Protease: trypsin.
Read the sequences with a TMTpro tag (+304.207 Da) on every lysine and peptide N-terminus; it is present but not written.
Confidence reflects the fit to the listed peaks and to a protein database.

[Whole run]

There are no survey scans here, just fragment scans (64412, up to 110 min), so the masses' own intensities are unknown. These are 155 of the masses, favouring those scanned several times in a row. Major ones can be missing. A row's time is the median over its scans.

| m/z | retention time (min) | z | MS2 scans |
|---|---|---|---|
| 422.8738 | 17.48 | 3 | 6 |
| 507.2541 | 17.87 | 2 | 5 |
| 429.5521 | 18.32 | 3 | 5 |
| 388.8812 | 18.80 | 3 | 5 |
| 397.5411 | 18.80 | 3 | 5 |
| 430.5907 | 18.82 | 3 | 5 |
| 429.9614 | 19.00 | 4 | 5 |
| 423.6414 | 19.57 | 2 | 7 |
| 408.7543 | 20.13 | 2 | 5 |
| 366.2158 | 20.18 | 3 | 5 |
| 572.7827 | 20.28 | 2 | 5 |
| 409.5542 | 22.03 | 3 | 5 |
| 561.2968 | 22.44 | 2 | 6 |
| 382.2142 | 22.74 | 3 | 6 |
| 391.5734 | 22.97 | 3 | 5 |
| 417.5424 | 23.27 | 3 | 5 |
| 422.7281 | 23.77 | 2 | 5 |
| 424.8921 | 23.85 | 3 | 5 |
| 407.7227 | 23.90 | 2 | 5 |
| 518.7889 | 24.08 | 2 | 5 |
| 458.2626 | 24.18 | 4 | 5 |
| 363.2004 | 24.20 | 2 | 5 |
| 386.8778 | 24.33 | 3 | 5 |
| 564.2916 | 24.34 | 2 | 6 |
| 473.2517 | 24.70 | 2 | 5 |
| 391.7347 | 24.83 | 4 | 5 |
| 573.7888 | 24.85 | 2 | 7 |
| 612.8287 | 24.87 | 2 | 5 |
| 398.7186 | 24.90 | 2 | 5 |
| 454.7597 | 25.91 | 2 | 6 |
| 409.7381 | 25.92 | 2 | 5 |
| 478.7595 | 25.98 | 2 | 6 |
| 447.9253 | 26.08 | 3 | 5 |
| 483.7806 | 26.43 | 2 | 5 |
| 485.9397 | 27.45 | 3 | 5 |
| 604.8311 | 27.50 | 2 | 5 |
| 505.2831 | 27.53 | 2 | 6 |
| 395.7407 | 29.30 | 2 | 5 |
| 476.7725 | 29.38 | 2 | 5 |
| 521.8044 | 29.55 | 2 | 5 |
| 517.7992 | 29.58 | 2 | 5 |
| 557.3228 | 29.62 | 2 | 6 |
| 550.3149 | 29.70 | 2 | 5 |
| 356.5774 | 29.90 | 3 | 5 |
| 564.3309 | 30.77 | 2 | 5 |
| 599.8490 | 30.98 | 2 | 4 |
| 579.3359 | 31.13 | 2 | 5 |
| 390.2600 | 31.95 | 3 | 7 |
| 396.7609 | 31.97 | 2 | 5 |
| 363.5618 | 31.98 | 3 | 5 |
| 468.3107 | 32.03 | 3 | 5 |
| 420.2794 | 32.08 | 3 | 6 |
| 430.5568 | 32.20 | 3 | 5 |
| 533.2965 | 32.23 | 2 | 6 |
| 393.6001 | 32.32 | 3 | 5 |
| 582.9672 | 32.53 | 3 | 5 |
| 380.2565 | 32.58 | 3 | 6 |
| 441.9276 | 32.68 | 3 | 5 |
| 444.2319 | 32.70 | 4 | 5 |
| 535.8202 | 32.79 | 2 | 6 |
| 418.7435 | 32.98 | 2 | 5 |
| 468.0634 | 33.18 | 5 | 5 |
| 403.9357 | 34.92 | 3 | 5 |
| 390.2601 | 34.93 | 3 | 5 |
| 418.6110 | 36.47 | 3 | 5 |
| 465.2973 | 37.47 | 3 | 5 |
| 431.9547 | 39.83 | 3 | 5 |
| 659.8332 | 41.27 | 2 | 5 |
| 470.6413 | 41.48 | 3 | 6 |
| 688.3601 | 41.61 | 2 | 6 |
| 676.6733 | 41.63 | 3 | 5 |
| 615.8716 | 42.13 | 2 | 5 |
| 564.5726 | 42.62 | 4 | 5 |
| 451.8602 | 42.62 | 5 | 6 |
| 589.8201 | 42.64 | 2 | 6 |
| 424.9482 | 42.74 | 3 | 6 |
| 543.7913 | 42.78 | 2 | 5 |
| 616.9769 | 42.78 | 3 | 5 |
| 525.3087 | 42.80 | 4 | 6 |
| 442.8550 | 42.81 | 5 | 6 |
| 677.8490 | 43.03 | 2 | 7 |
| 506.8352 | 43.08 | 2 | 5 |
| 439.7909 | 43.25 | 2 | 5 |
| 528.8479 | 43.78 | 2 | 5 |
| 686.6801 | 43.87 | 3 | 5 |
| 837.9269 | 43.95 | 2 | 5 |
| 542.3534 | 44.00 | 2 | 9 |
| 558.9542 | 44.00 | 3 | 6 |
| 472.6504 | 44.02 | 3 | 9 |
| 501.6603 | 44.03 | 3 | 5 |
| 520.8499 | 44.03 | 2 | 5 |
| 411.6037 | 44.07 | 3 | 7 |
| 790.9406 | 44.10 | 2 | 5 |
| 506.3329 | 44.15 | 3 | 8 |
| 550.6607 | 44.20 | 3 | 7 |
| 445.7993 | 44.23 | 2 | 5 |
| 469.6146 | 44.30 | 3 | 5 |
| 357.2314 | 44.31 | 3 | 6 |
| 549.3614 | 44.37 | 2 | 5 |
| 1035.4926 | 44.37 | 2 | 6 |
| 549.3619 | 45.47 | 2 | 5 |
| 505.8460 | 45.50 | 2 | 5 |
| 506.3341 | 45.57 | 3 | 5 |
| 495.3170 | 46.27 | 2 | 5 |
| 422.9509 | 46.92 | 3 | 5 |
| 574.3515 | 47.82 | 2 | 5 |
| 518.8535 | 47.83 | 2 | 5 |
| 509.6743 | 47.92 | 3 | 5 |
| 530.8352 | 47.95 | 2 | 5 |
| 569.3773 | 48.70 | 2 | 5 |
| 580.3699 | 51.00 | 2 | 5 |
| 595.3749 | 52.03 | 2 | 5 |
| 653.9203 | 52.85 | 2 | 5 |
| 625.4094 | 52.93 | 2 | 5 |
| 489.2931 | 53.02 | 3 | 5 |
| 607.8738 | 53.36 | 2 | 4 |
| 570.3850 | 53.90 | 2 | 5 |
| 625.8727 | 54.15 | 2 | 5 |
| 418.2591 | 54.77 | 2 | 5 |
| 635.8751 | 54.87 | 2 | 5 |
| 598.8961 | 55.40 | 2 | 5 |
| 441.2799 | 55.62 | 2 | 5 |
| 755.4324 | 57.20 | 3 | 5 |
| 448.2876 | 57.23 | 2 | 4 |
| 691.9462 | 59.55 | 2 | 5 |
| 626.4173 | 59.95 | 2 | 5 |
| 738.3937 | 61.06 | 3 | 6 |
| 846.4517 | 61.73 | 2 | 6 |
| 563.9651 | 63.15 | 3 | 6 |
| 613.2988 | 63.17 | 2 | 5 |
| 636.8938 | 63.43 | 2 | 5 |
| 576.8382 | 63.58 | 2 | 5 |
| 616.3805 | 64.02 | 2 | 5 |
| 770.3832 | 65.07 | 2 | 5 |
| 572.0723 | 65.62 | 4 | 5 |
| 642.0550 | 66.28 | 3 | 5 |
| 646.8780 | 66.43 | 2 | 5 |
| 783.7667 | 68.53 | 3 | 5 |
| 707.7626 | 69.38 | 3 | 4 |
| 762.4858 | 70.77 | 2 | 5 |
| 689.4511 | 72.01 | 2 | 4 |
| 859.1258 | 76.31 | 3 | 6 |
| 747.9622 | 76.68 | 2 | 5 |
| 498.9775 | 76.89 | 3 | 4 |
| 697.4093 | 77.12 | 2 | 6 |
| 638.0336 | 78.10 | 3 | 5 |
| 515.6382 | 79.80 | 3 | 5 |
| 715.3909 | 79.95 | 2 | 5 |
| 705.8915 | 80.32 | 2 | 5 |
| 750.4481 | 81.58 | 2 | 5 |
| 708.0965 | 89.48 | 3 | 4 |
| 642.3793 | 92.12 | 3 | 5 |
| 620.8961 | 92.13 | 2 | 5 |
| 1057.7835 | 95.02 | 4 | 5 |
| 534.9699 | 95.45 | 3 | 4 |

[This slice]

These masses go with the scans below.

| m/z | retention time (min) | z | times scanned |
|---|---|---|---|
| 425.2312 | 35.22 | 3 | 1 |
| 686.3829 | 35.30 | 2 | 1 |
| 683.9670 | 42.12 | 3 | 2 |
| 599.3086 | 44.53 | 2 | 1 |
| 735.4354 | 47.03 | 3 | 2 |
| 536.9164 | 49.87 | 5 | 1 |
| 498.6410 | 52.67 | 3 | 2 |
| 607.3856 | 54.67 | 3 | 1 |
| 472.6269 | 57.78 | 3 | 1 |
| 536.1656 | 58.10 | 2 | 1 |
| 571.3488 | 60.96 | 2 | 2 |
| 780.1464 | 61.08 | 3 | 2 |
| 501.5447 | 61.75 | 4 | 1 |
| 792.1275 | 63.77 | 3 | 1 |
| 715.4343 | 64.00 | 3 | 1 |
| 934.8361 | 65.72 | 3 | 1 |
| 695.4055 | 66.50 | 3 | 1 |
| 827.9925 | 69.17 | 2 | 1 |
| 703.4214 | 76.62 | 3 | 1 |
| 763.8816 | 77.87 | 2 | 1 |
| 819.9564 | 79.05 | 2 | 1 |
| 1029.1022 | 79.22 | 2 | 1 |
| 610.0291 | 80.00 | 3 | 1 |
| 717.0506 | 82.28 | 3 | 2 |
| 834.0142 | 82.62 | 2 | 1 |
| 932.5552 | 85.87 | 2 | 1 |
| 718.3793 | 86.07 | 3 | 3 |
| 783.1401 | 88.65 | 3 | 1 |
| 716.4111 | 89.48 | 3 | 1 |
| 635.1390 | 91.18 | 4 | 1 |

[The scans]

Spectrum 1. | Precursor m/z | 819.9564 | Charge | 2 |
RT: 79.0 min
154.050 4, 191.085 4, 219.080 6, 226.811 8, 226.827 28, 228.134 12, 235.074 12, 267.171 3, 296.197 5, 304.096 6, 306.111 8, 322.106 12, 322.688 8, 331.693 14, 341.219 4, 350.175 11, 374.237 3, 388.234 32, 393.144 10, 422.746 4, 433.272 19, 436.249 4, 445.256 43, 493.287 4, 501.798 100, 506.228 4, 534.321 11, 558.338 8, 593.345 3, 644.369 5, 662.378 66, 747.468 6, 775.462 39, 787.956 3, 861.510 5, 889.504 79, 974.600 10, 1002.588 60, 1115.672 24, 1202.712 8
Proposed sequence: QTQINLLSSM(ox)AI
Certainty: probable, 90%
Close rivals: QTQINLLSSM(ox)AL, unlikely, 10%
The sequence fits with Ile and with Leu.
What each peak is for the first candidate: {"350.175": "y3", "433.272": "b1", "534.321": "b2", "662.378": "b3", "775.462": "b4", "889.504": "b5", "1002.588": "b6", "1115.672": "b7", "1202.712": "b8", "506.228": "y5-H2O", "644.369": "b3-H2O", "747.468": "a4", "861.510": "a5", "974.600": "a6", "787.956": "parent-CH4SO^2+", "191.085": "int. M(ox)A-CO", "219.080": "int. M(ox)A", "228.134": "int. IN", "235.074": "int. SM(ox)", "304.096": "int. SSM(ox)-H2O", "306.111": "int. SM(ox)A", "322.106": "int. SSM(ox)", "341.219": "int. INL", "393.144": "int. SSM(ox)A"}

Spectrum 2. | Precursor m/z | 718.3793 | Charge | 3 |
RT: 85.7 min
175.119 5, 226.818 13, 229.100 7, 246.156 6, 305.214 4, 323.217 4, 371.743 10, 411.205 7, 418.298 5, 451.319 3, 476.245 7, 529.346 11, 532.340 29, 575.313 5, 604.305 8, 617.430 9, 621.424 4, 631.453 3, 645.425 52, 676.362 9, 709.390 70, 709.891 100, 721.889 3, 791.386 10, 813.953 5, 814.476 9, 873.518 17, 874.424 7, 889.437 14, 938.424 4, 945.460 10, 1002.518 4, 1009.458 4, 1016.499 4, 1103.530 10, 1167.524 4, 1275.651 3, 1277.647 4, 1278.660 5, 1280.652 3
Proposed sequence: LNIPMLSAAM(ox)DTVTEAR
Certainty: confident, 99%
What each peak is: {"175.119": "y1", "246.156": "y2", "476.245": "y4", "575.313": "y5", "676.362": "y6", "791.386": "y7", "938.424": "y8", "1009.458": "y9", "1167.524": "y11", "418.298": "b1", "532.340": "b2", "645.425": "b3", "873.518": "b5", "874.424": "y8-CH4SO", "945.460": "y9-CH4SO", "1016.499": "y10-CH4SO", "1103.530": "y11-CH4SO", "617.430": "a3", "305.214": "intact tag"}

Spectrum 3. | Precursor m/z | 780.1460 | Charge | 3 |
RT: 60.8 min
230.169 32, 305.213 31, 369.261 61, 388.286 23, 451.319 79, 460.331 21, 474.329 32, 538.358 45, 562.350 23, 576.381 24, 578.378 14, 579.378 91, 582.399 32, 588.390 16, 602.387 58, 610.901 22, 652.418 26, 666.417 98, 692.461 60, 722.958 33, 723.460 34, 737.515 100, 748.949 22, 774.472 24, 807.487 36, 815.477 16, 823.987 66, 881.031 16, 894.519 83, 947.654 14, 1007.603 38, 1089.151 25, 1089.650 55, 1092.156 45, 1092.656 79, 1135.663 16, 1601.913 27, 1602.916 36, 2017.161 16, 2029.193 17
Proposed sequence: KPIQQQLSDIQK
Certainty: confident, 99%
What each peak is: {"451.319": "y1", "579.378": "y2", "692.461": "y3", "807.487": "y4", "894.519": "y5", "1007.603": "y6", "1135.663": "y7", "1601.913": "y11", "737.515": "b1", "369.261": "b1^2+", "947.654": "b3", "474.329": "b3^2+", "538.358": "b4^2+", "602.387": "b5^2+", "666.417": "b6^2+", "722.958": "b7^2+", "823.987": "b9^2+", "562.350": "y2-NH3", "815.477": "b9-NH3^2+", "774.472": "parent-NH3^3+", "305.213": "intact tag", "723.460": "b7^2+ M+1", "1602.916": "y11 M+1"}

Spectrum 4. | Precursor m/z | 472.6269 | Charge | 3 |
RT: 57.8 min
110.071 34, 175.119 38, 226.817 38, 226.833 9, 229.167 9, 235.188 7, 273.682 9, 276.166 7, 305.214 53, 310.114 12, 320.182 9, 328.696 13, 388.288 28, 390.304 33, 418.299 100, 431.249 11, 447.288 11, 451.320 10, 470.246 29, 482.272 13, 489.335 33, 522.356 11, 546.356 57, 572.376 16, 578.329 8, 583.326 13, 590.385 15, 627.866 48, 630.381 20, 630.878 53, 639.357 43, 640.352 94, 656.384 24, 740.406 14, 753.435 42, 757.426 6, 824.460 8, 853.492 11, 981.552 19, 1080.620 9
Proposed sequence: IQLTPLRDR
Certainty: confident, 99%
What each peak is: {"175.119": "y1", "656.384": "y5", "328.696": "y5^2+", "757.426": "y6", "418.299": "b1", "546.356": "b2", "639.357": "y5-NH3", "320.182": "y5-NH3^2+", "740.406": "y6-NH3", "853.492": "y7-NH3", "981.552": "y8-NH3", "390.304": "a1", "482.272": "int. PLRD", "305.214": "intact tag"}
Probably co-isolated: LATEKFDGHIGIGHTR (5+, m/z 472.87): y2 276.166, y4 470.246, b2 489.335, b3 590.385, y6 640.352, y7 753.435

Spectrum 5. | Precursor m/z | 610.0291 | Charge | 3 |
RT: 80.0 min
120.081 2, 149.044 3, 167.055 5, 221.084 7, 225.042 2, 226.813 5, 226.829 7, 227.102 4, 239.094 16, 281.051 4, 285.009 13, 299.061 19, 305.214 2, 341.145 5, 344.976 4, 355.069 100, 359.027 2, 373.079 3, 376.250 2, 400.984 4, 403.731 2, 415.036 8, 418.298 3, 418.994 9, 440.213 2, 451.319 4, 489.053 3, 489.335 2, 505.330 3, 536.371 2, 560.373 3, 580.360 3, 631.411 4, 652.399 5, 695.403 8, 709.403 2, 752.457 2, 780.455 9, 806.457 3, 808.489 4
Proposed sequence: IYNILTPEQ(deam)K
Certainty: probable, 90%
What each peak is: {"451.319": "y1", "580.360": "y2", "709.403": "y3", "806.457": "y4", "403.731": "y4^2+", "418.298": "b1", "695.403": "b3", "808.489": "b4", "305.214": "intact tag"}

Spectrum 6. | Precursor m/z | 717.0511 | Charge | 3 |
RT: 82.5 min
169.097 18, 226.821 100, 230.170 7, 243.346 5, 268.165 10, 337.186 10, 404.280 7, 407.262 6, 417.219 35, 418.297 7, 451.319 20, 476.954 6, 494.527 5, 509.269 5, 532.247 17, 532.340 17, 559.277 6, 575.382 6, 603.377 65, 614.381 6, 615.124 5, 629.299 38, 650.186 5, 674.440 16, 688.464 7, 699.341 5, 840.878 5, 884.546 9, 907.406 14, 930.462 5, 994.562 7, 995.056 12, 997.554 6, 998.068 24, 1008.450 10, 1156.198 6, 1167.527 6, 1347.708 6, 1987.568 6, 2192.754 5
Proposed sequence: no peptide assigned

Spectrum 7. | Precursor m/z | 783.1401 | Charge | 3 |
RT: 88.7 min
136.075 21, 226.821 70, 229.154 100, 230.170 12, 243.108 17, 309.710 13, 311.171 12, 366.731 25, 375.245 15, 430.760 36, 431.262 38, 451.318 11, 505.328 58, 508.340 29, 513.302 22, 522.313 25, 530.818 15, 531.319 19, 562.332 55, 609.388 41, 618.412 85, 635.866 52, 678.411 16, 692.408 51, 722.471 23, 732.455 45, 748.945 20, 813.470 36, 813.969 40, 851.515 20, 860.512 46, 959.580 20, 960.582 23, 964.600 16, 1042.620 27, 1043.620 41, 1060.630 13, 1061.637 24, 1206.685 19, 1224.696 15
Proposed sequence: KAAEDFLLELTGK
Certainty: confident, 99%
What each peak is: {"451.318": "y1", "508.340": "y2", "609.388": "y3", "722.471": "y4", "851.515": "y5", "964.600": "y6", "562.332": "b5^2+", "635.866": "b6^2+", "692.408": "b7^2+", "748.945": "b8^2+", "813.470": "b9^2+", "813.969": "b9^2+ M+1"}

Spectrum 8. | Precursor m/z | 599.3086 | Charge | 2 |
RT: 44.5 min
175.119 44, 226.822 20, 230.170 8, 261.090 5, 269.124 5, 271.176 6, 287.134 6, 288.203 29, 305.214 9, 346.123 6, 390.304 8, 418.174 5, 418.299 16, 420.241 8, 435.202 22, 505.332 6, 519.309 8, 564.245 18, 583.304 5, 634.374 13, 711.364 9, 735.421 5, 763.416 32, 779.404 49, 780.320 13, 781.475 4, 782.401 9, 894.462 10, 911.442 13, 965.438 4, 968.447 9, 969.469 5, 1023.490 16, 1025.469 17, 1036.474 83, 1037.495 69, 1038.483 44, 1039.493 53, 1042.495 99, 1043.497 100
Proposed sequence: ISEEMER
Certainty: confident, 99%
What each peak is: {"175.119": "y1", "435.202": "y3", "564.245": "y4", "780.320": "y6", "418.299": "b1", "505.332": "b2", "634.374": "b3", "763.416": "b4", "894.462": "b5", "1023.490": "b6", "287.134": "y2-NH3", "418.174": "y3-NH3", "390.304": "a1", "735.421": "a4", "346.123": "int. SEE", "305.214": "intact tag"}
Probably co-isolated: DYQAELR (2+, m/z 599.82): y2 288.203, b2 583.304, b3 711.364, y6 779.404, b4 782.401, b5 911.442

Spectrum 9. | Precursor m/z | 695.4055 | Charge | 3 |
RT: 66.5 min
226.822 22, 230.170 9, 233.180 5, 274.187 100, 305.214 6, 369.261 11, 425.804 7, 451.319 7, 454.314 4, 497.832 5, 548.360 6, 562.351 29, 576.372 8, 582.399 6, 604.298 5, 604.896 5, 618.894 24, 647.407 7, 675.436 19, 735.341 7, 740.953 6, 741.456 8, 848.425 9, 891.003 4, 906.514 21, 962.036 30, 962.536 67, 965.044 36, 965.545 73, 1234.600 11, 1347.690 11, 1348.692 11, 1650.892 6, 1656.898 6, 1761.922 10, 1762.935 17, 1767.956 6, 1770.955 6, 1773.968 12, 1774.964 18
Proposed sequence: KLGSEILMSQDVR
Certainty: confident, 99%
What each peak is: {"274.187": "y2", "604.298": "y5", "735.341": "y6", "848.425": "y7", "1234.600": "y11", "1347.690": "y12", "369.261": "b1^2+", "425.804": "b2^2+", "454.314": "b3^2+", "497.832": "b4^2+", "562.351": "b5^2+", "618.894": "b6^2+", "675.436": "b7^2+", "740.953": "b8^2+", "305.214": "intact tag", "741.456": "b8^2+ M+1", "1348.692": "y12 M+1"}

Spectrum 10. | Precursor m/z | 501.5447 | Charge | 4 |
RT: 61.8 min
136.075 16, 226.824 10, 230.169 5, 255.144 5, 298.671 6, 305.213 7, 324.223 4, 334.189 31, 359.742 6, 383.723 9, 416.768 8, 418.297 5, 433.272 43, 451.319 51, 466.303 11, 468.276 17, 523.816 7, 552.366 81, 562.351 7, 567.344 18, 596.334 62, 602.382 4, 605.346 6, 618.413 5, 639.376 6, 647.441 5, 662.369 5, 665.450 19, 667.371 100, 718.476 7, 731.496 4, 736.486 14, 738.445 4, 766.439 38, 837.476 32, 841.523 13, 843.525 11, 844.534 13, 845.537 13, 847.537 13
Proposed sequence: YVLNYDVPQKR
Certainty: confident, 99%
What each peak is: {"416.768": "y4^2+", "466.303": "y5^2+", "523.816": "y6^2+", "605.346": "y7^2+", "662.369": "y8^2+", "468.276": "b1", "567.344": "b2", "136.075": "Y immonium", "305.213": "intact tag"}
Probably co-isolated: QYAVALTK (3+, m/z 501.31): y1 451.319, y2 552.366, b2 596.334, y3 665.450, b3 667.371, y4 736.486, b4 766.439, b5 837.476

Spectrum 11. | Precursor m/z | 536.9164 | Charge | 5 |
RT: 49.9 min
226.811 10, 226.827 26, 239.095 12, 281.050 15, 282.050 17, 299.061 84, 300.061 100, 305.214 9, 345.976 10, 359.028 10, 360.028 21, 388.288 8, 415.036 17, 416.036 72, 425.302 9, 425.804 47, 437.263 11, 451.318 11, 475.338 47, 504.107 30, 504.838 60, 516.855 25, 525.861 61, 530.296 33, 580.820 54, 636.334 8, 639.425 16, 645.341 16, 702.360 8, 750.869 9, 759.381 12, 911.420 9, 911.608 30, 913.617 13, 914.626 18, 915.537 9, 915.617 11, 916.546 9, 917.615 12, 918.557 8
Proposed sequence: LKVTINNETGEEHKR
Certainty: confident, 99%
What each peak is: {"437.263": "y4^2+", "530.296": "y6^2+", "580.820": "y7^2+", "645.341": "y8^2+", "702.360": "y9^2+", "759.381": "y10^2+", "425.804": "b2^2+", "475.338": "b3^2+", "525.861": "b4^2+", "639.425": "b6^2+", "636.334": "y8-H2O^2+", "750.869": "y10-NH3^2+", "516.855": "b4-H2O^2+", "305.214": "intact tag"}

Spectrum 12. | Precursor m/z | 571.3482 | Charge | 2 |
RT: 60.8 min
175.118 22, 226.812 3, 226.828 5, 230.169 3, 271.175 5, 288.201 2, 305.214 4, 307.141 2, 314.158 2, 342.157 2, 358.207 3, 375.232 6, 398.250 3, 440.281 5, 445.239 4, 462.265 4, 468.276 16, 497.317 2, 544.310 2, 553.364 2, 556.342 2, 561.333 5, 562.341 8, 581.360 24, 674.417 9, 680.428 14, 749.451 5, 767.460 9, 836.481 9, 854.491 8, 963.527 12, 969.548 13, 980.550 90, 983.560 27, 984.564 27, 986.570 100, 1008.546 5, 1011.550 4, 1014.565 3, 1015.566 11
Proposed sequence: YIVSSLR
Certainty: confident, 99%
What each peak is: {"175.118": "y1", "288.201": "y2", "375.232": "y3", "462.265": "y4", "561.333": "y5", "674.417": "y6", "468.276": "b1", "581.360": "b2", "680.428": "b3", "767.460": "b4", "854.491": "b5", "271.175": "y2-NH3", "358.207": "y3-NH3", "445.239": "y4-NH3", "544.310": "y5-NH3", "749.451": "b4-H2O", "836.481": "b5-H2O", "440.281": "a1", "553.364": "a2", "562.341": "parent-H2O^2+", "305.214": "intact tag"}

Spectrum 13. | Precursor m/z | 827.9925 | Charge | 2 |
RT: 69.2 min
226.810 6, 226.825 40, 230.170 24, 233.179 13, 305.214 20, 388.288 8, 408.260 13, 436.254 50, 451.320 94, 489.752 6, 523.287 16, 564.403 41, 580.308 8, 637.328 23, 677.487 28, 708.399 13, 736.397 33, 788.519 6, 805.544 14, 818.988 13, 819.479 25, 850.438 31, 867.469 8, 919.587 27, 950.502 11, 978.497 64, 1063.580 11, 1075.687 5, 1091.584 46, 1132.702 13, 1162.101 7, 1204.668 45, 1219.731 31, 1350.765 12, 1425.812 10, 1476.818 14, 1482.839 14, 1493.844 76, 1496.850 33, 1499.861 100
Proposed sequence: MSGGVNQLLK
Certainty: confident, 99%
What each peak is: {"451.320": "y1", "564.403": "y2", "677.487": "y3", "805.544": "y4", "919.587": "y5", "1075.687": "y7", "1132.702": "y8", "1219.731": "y9", "436.254": "b1", "523.287": "b2", "580.308": "b3", "637.328": "b4", "736.397": "b5", "850.438": "b6", "978.497": "b7", "1091.584": "b8", "1204.668": "b9", "788.519": "y4-NH3", "408.260": "a1", "708.399": "a5", "950.502": "a7", "818.988": "parent-H2O^2+", "819.479": "parent-NH3^2+", "305.214": "intact tag"}

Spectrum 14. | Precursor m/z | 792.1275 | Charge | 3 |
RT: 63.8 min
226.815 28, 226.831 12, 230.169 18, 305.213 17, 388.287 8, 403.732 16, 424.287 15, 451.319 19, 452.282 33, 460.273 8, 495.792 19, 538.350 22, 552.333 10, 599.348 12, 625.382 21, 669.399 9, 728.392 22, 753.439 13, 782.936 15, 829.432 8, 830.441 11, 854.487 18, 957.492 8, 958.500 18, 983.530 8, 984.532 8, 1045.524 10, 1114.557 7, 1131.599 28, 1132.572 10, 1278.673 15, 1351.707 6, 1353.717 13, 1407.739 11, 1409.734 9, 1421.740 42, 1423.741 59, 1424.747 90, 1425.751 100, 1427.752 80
Proposed sequence: QVHHIAIIATDYAVSK
Certainty: probable, 90%
What each peak is: {"451.319": "y1", "538.350": "y2", "669.399": "b3", "403.732": "b4^2+", "460.273": "b5^2+", "495.792": "b6^2+", "552.333": "b7^2+", "854.487": "y5-NH3", "305.213": "intact tag"}
Probably co-isolated: FFETQSSK (2+, m/z 791.44): b2 599.348, y3 625.382, b3 728.392, y4 753.439, b5 957.492, y6 983.530

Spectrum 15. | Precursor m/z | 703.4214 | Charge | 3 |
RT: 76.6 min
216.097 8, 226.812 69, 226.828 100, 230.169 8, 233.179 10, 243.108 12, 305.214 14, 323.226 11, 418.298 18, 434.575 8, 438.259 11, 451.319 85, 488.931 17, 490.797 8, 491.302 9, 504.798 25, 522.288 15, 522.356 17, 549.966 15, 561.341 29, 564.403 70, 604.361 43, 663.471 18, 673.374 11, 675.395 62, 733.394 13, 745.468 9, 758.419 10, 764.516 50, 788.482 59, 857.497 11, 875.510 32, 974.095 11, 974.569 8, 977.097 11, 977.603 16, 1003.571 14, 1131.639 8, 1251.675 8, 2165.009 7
Proposed sequence: LADALSQQNVTVIK
Certainty: confident, 99%
What each peak is: {"451.319": "y1", "564.403": "y2", "663.471": "y3", "764.516": "y4", "418.298": "b1", "604.361": "b3", "675.395": "b4", "788.482": "b5", "875.510": "b6", "1003.571": "b7", "1131.639": "b8", "857.497": "b6-H2O", "216.097": "int. SQ", "243.108": "int. QN", "305.214": "intact tag"}

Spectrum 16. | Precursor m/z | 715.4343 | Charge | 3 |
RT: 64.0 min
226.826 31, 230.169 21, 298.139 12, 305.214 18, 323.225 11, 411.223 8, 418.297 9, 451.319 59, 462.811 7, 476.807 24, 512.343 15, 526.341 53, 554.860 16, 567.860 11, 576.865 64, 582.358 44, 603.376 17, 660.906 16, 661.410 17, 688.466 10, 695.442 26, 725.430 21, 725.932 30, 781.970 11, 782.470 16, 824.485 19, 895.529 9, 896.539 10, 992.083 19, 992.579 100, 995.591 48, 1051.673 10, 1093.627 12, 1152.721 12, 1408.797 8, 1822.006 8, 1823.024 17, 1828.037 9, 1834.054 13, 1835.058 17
Proposed sequence: KGGTVTPAELMK
Certainty: confident, 99%
What each peak is: {"451.319": "y1", "582.358": "y2", "695.442": "y3", "824.485": "y4", "895.529": "y5", "992.579": "y6", "1093.627": "y7", "476.807": "b4^2+", "1051.673": "b5", "526.341": "b5^2+", "1152.721": "b6", "576.865": "b6^2+", "660.906": "b8^2+", "725.430": "b9^2+", "781.970": "b10^2+", "567.860": "b6-H2O^2+", "298.139": "int. PAE", "411.223": "int. PAEL", "305.214": "intact tag", "661.410": "b8^2+ M+1", "725.932": "b9^2+ M+1", "782.470": "b10^2+ M+1", "896.539": "y5 M+1"}

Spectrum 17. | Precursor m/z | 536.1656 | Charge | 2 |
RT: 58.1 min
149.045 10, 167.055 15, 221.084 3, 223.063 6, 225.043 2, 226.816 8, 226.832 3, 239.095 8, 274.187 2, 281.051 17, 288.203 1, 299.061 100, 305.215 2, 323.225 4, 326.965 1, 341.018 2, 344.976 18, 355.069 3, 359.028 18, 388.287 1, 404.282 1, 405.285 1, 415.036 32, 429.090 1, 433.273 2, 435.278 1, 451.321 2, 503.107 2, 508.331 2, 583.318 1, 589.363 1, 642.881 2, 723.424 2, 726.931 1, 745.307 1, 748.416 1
Proposed sequence: unknown

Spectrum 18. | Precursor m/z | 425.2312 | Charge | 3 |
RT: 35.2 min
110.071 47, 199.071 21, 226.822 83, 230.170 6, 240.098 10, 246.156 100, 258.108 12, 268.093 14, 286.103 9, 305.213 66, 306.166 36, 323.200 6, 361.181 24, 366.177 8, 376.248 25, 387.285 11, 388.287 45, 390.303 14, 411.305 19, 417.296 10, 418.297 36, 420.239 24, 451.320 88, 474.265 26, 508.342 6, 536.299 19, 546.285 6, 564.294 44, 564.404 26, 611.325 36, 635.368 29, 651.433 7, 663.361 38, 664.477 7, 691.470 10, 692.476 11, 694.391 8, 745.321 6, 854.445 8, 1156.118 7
Proposed sequence: N(deam)GSVHIDAR
Certainty: confident, 99%
What each peak is: {"246.156": "y2", "361.181": "y3", "474.265": "y4", "611.325": "y5", "306.166": "y5^2+", "854.445": "y8", "420.239": "b1", "564.294": "b3", "663.361": "b4", "546.285": "b3-H2O", "536.299": "a3", "635.368": "a4", "366.177": "int. HID", "110.071": "H immonium", "305.213": "intact tag"}

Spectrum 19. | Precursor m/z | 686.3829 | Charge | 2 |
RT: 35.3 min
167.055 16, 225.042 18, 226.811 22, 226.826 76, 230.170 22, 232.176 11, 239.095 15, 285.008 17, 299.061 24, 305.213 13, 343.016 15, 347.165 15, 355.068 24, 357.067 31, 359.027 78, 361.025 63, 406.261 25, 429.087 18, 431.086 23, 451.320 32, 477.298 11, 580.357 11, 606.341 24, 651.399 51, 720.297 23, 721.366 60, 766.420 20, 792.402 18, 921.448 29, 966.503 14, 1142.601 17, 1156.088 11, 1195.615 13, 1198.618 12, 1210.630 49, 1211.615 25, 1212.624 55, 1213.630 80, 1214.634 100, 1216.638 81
Proposed sequence: TAEDAQ(deam)K
Certainty: confident, 99%
What each peak is: {"451.320": "y1", "580.357": "y2", "651.399": "y3", "766.420": "y4", "966.503": "y6", "406.261": "b1", "477.298": "b2", "606.341": "b3", "721.366": "b4", "792.402": "b5", "921.448": "b6", "305.213": "intact tag"}

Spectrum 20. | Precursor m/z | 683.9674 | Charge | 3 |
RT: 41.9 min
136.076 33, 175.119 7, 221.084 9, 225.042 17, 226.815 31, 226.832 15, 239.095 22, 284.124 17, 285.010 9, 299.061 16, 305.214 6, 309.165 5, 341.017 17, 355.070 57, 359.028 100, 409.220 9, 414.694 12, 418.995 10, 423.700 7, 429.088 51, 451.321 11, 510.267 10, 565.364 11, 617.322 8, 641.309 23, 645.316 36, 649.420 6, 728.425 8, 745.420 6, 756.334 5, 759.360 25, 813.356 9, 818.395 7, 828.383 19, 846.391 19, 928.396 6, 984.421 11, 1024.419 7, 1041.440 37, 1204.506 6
Proposed sequence: GN(-nh3)GENSYGGNGDMTYAR
Certainty: likely, 70%
What each peak is: {"175.119": "y1", "409.220": "y3", "510.267": "y4", "641.309": "y5", "756.334": "y6", "813.356": "y7", "984.421": "y9", "1041.440": "y10", "1204.506": "y11", "645.316": "b4", "759.360": "b5", "846.391": "b6", "1024.419": "y10-NH3", "828.383": "b6-H2O", "617.322": "a4", "818.395": "a6", "136.076": "Y immonium", "305.214": "intact tag"}

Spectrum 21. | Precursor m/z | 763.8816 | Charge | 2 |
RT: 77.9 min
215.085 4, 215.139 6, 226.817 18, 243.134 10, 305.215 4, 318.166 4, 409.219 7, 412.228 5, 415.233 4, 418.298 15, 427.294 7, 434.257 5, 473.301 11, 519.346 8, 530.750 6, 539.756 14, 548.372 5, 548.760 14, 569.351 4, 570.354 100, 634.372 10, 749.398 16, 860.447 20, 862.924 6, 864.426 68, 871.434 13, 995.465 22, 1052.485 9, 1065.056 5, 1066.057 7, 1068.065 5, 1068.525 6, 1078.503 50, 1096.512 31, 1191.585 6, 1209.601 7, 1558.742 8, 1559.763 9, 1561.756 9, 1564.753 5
Proposed sequence: LTDDDMTIIEG
Certainty: confident, 99%
What each peak is: {"318.166": "y3", "418.298": "b1", "519.346": "b2", "634.372": "b3", "749.398": "b4", "864.426": "b5", "995.465": "b6", "1096.512": "b7", "1209.601": "b8", "1078.503": "b7-H2O", "1191.585": "b8-H2O", "1068.525": "a7", "215.139": "int. TI", "243.134": "int. IE", "305.215": "intact tag"}

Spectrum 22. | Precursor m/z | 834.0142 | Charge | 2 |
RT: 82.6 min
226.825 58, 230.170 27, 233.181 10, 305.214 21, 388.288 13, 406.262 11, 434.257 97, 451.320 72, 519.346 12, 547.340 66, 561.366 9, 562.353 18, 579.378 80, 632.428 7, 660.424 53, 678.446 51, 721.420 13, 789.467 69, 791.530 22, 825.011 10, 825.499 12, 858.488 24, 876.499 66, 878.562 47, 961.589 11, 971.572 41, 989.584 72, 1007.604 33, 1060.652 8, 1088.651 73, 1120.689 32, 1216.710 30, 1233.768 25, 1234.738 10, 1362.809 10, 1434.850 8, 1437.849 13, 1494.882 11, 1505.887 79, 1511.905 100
Proposed sequence: EILESLVQK
Certainty: confident, 99%
What each peak is: {"451.320": "y1", "579.378": "y2", "678.446": "y3", "791.530": "y4", "878.562": "y5", "1007.604": "y6", "1120.689": "y7", "1233.768": "y8", "434.257": "b1", "547.340": "b2", "660.424": "b3", "789.467": "b4", "876.499": "b5", "989.584": "b6", "1088.651": "b7", "1216.710": "b8", "561.366": "y2-H2O", "562.353": "y2-NH3", "858.488": "b5-H2O", "971.572": "b6-H2O", "406.262": "a1", "519.346": "a2", "632.428": "a3", "961.589": "a6", "1060.652": "a7", "825.011": "parent-H2O^2+", "825.499": "parent-NH3^2+", "305.214": "intact tag"}

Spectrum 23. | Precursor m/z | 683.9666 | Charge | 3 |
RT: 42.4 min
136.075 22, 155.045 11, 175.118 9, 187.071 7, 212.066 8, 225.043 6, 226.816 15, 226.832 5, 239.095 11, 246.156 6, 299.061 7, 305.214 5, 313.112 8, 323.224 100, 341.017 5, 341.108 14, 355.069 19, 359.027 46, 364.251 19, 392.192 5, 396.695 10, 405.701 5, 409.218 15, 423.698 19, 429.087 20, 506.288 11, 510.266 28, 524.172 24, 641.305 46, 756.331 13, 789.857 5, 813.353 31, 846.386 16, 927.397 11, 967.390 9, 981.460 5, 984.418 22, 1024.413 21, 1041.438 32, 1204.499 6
Proposed sequence: GN(-nh3)GENSYGGNGDMTYAR
Certainty: unlikely, 35%
Close rivals: GNGEN(-nh3)SYGGNGDMTYAR, unlikely, 35%
Same sequence; the site is what is uncertain.
What each peak is for the first candidate: {"175.118": "y1", "246.156": "y2", "409.218": "y3", "510.266": "y4", "641.305": "y5", "756.331": "y6", "813.353": "y7", "927.397": "y8", "984.418": "y9", "1041.438": "y10", "1204.499": "y11", "846.386": "b6", "392.192": "y3-NH3", "967.390": "y9-NH3", "1024.413": "y10-NH3", "155.045": "int. N(-nh3)G", "187.071": "int. GE", "136.075": "Y immonium", "305.214": "intact tag"}

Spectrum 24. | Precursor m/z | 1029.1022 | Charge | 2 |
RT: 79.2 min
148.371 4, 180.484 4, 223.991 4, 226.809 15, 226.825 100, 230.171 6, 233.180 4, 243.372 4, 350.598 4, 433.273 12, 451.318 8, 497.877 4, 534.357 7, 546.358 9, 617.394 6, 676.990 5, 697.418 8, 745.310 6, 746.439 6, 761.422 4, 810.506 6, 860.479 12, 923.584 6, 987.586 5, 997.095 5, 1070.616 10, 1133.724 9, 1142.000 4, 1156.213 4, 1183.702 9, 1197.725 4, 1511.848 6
Proposed sequence: QIAENPILLYM(ox)K
Certainty: confident, 99%
What each peak is: {"451.318": "y1", "761.422": "y3", "987.586": "y5", "1197.725": "y7", "1511.848": "y10", "433.273": "b1", "546.358": "b2", "617.394": "b3", "746.439": "b4", "860.479": "b5", "1070.616": "b7", "1183.702": "b8", "534.357": "y2-CH4SO", "697.418": "y3-CH4SO", "810.506": "y4-CH4SO", "923.584": "y5-CH4SO", "1133.724": "y7-CH4SO"}

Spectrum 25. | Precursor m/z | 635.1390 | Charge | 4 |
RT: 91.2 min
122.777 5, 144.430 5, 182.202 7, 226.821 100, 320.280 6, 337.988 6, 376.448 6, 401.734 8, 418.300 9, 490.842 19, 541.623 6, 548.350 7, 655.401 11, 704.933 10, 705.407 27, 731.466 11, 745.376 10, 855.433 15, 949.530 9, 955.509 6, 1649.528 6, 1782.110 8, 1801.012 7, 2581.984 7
Proposed sequence: LLEALEGVVDVDPKK
Certainty: probable, 90%
What each peak is: {"490.842": "y3^2+", "548.350": "y4^2+", "655.401": "y6^2+", "704.933": "y7^2+", "418.300": "b1", "731.466": "b4"}

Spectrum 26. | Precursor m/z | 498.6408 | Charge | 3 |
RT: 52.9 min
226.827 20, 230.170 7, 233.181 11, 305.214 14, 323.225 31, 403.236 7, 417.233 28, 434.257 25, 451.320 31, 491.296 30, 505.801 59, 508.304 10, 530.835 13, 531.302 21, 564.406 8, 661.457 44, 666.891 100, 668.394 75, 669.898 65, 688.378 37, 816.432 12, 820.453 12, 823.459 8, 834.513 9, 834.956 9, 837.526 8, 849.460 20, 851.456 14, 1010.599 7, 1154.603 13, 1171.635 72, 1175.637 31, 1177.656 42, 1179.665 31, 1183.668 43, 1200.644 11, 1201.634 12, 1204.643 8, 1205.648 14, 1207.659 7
Proposed sequence: EWGRPIK
Certainty: likely, 70%
What each peak is: {"451.320": "y1", "564.406": "y2", "661.457": "y3", "530.835": "y6^2+", "434.257": "b1", "417.233": "b4^2+", "816.432": "b4-NH3", "305.214": "intact tag"}

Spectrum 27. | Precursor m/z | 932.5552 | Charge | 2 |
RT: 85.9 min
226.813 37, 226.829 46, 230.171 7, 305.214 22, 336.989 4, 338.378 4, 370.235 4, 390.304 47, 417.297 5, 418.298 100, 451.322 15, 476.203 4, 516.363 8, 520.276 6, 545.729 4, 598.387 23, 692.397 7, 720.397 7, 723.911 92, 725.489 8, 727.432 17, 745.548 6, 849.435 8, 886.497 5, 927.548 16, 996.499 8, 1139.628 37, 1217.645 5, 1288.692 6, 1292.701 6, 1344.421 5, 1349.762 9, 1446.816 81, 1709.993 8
Proposed sequence: LPPLPDSIEFK
Certainty: confident, 99%
What each peak is: {"451.322": "y1", "598.387": "y2", "727.432": "y3", "927.548": "y5", "1139.628": "y7", "1349.762": "y9", "1446.816": "y10", "723.911": "y10^2+", "418.298": "b1", "725.489": "b4", "390.304": "a1", "520.276": "int. PPLPD", "305.214": "intact tag"}

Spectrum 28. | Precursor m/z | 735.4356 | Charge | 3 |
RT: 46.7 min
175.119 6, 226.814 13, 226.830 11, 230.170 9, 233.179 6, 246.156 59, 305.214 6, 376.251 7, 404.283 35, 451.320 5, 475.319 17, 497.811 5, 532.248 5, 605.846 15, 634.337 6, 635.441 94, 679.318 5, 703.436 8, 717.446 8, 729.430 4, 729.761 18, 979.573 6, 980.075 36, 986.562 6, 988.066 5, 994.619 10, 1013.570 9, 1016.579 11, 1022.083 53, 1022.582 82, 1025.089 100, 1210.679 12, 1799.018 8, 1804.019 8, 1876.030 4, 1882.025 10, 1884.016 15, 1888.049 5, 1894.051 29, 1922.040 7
Proposed sequence: AAKDVKFGNDAR
Certainty: confident, 99%
What each peak is: {"175.119": "y1", "246.156": "y2", "532.248": "y5", "679.318": "y6", "1210.679": "y8", "605.846": "y8^2+", "376.251": "b1", "994.619": "b4", "497.811": "b4^2+", "980.075": "b10^2+", "729.430": "parent-H2O^3+", "729.761": "parent-NH3^3+", "305.214": "intact tag"}

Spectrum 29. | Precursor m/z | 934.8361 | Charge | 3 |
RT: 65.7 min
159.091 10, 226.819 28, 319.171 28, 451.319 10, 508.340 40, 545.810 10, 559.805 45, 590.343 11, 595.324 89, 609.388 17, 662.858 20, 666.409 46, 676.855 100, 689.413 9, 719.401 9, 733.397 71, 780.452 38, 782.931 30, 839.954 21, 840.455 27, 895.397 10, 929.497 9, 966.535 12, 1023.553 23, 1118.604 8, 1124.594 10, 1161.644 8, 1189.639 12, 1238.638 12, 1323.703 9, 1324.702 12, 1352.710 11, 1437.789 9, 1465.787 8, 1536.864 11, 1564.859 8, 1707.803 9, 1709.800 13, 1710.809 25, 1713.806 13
Proposed sequence: RMQAAGAQAYLVNTGWNGTGK
Certainty: confident, 99%
What each peak is: {"451.319": "y1", "508.340": "y2", "609.388": "y3", "666.409": "y4", "780.452": "y5", "966.535": "y6", "1023.553": "y7", "1124.594": "y8", "1238.638": "y9", "1118.604": "b8", "559.805": "b8^2+", "1189.639": "b9", "595.324": "b9^2+", "1352.710": "b10", "676.855": "b10^2+", "1465.787": "b11", "733.397": "b11^2+", "1564.859": "b12", "782.931": "b12^2+", "839.954": "b13^2+", "1161.644": "a9", "1324.702": "a10", "1437.789": "a11", "1536.864": "a12", "159.091": "W immonium", "840.455": "b13^2+ M+1"}

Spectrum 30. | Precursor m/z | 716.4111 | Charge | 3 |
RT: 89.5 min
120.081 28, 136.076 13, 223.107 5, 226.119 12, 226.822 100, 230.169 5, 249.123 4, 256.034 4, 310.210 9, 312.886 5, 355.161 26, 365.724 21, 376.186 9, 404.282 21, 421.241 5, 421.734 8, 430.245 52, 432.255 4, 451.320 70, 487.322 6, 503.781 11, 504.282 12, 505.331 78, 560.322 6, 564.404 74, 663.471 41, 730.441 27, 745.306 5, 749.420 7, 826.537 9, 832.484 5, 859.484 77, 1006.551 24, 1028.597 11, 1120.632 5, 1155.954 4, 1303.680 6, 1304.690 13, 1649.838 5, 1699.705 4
Proposed sequence: VTPQEFLDSYVLK
Certainty: confident, 99%
What each peak is: {"451.320": "y1", "564.404": "y2", "663.471": "y3", "826.537": "y4", "1028.597": "y6", "404.282": "b1", "505.331": "b2", "730.441": "b4", "859.484": "b5", "1006.551": "b6", "487.322": "b2-H2O", "1303.680": "b9-H2O", "226.119": "int. PQ", "355.161": "int. PQE", "376.186": "int. FLD", "120.081": "F immonium", "136.076": "Y immonium"}

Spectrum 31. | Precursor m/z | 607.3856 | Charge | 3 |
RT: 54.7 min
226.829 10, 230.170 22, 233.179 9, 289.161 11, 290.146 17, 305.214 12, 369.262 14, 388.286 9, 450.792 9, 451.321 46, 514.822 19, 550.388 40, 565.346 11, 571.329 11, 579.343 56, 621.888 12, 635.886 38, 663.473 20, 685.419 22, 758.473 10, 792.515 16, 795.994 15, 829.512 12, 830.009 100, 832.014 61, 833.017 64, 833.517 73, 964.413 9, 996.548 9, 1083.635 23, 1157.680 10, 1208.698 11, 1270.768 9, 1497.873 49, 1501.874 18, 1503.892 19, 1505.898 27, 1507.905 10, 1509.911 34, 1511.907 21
Proposed sequence: KYQEIVK
Certainty: confident, 99%
What each peak is: {"451.321": "y1", "550.388": "y2", "663.473": "y3", "792.515": "y4", "1083.635": "y6", "369.262": "b1^2+", "450.792": "b2^2+", "514.822": "b3^2+", "1157.680": "b4", "579.343": "b4^2+", "1270.768": "b5", "635.886": "b5^2+", "685.419": "b6^2+", "305.214": "intact tag"}

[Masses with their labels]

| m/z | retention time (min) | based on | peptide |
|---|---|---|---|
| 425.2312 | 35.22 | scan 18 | N(deam)GSVHIDAR |
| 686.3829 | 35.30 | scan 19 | TAEDAQ(deam)K |
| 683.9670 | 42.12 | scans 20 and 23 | GN(-nh3)GENSYGGNGDMTYAR (uncertain) |
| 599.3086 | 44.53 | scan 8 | ISEEMER |
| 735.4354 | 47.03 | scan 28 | AAKDVKFGNDAR |
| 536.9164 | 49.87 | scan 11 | LKVTINNETGEEHKR |
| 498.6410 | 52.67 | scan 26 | EWGRPIK (uncertain) |
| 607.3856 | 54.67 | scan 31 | KYQEIVK |
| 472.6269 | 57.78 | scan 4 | IQLTPLRDR |
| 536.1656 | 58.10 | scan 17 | unassigned |
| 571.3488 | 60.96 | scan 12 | YIVSSLR |
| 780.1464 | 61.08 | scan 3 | KPIQQQLSDIQK |
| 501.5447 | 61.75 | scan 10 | YVLNYDVPQKR |
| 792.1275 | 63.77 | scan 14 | QVHHIAIIATDYAVSK |
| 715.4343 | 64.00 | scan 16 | KGGTVTPAELMK |
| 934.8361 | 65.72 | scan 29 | RMQAAGAQAYLVNTGWNGTGK |
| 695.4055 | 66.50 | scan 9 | KLGSEILMSQDVR |
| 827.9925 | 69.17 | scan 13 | MSGGVNQLLK |
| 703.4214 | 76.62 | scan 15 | LADALSQQNVTVIK |
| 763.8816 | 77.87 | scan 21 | LTDDDMTIIEG |
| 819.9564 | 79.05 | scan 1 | QTQINLLSSM(ox)AI |
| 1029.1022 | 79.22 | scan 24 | QIAENPILLYM(ox)K |
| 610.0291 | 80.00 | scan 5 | IYNILTPEQ(deam)K |
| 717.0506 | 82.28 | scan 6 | unassigned |
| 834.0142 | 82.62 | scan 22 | EILESLVQK |
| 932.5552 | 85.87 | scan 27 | LPPLPDSIEFK |
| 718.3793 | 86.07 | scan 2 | LNIPMLSAAM(ox)DTVTEAR |
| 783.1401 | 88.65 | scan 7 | KAAEDFLLELTGK |
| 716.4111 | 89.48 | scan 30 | VTPQEFLDSYVLK |
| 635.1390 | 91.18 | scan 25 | LLEALEGVVDVDPKK |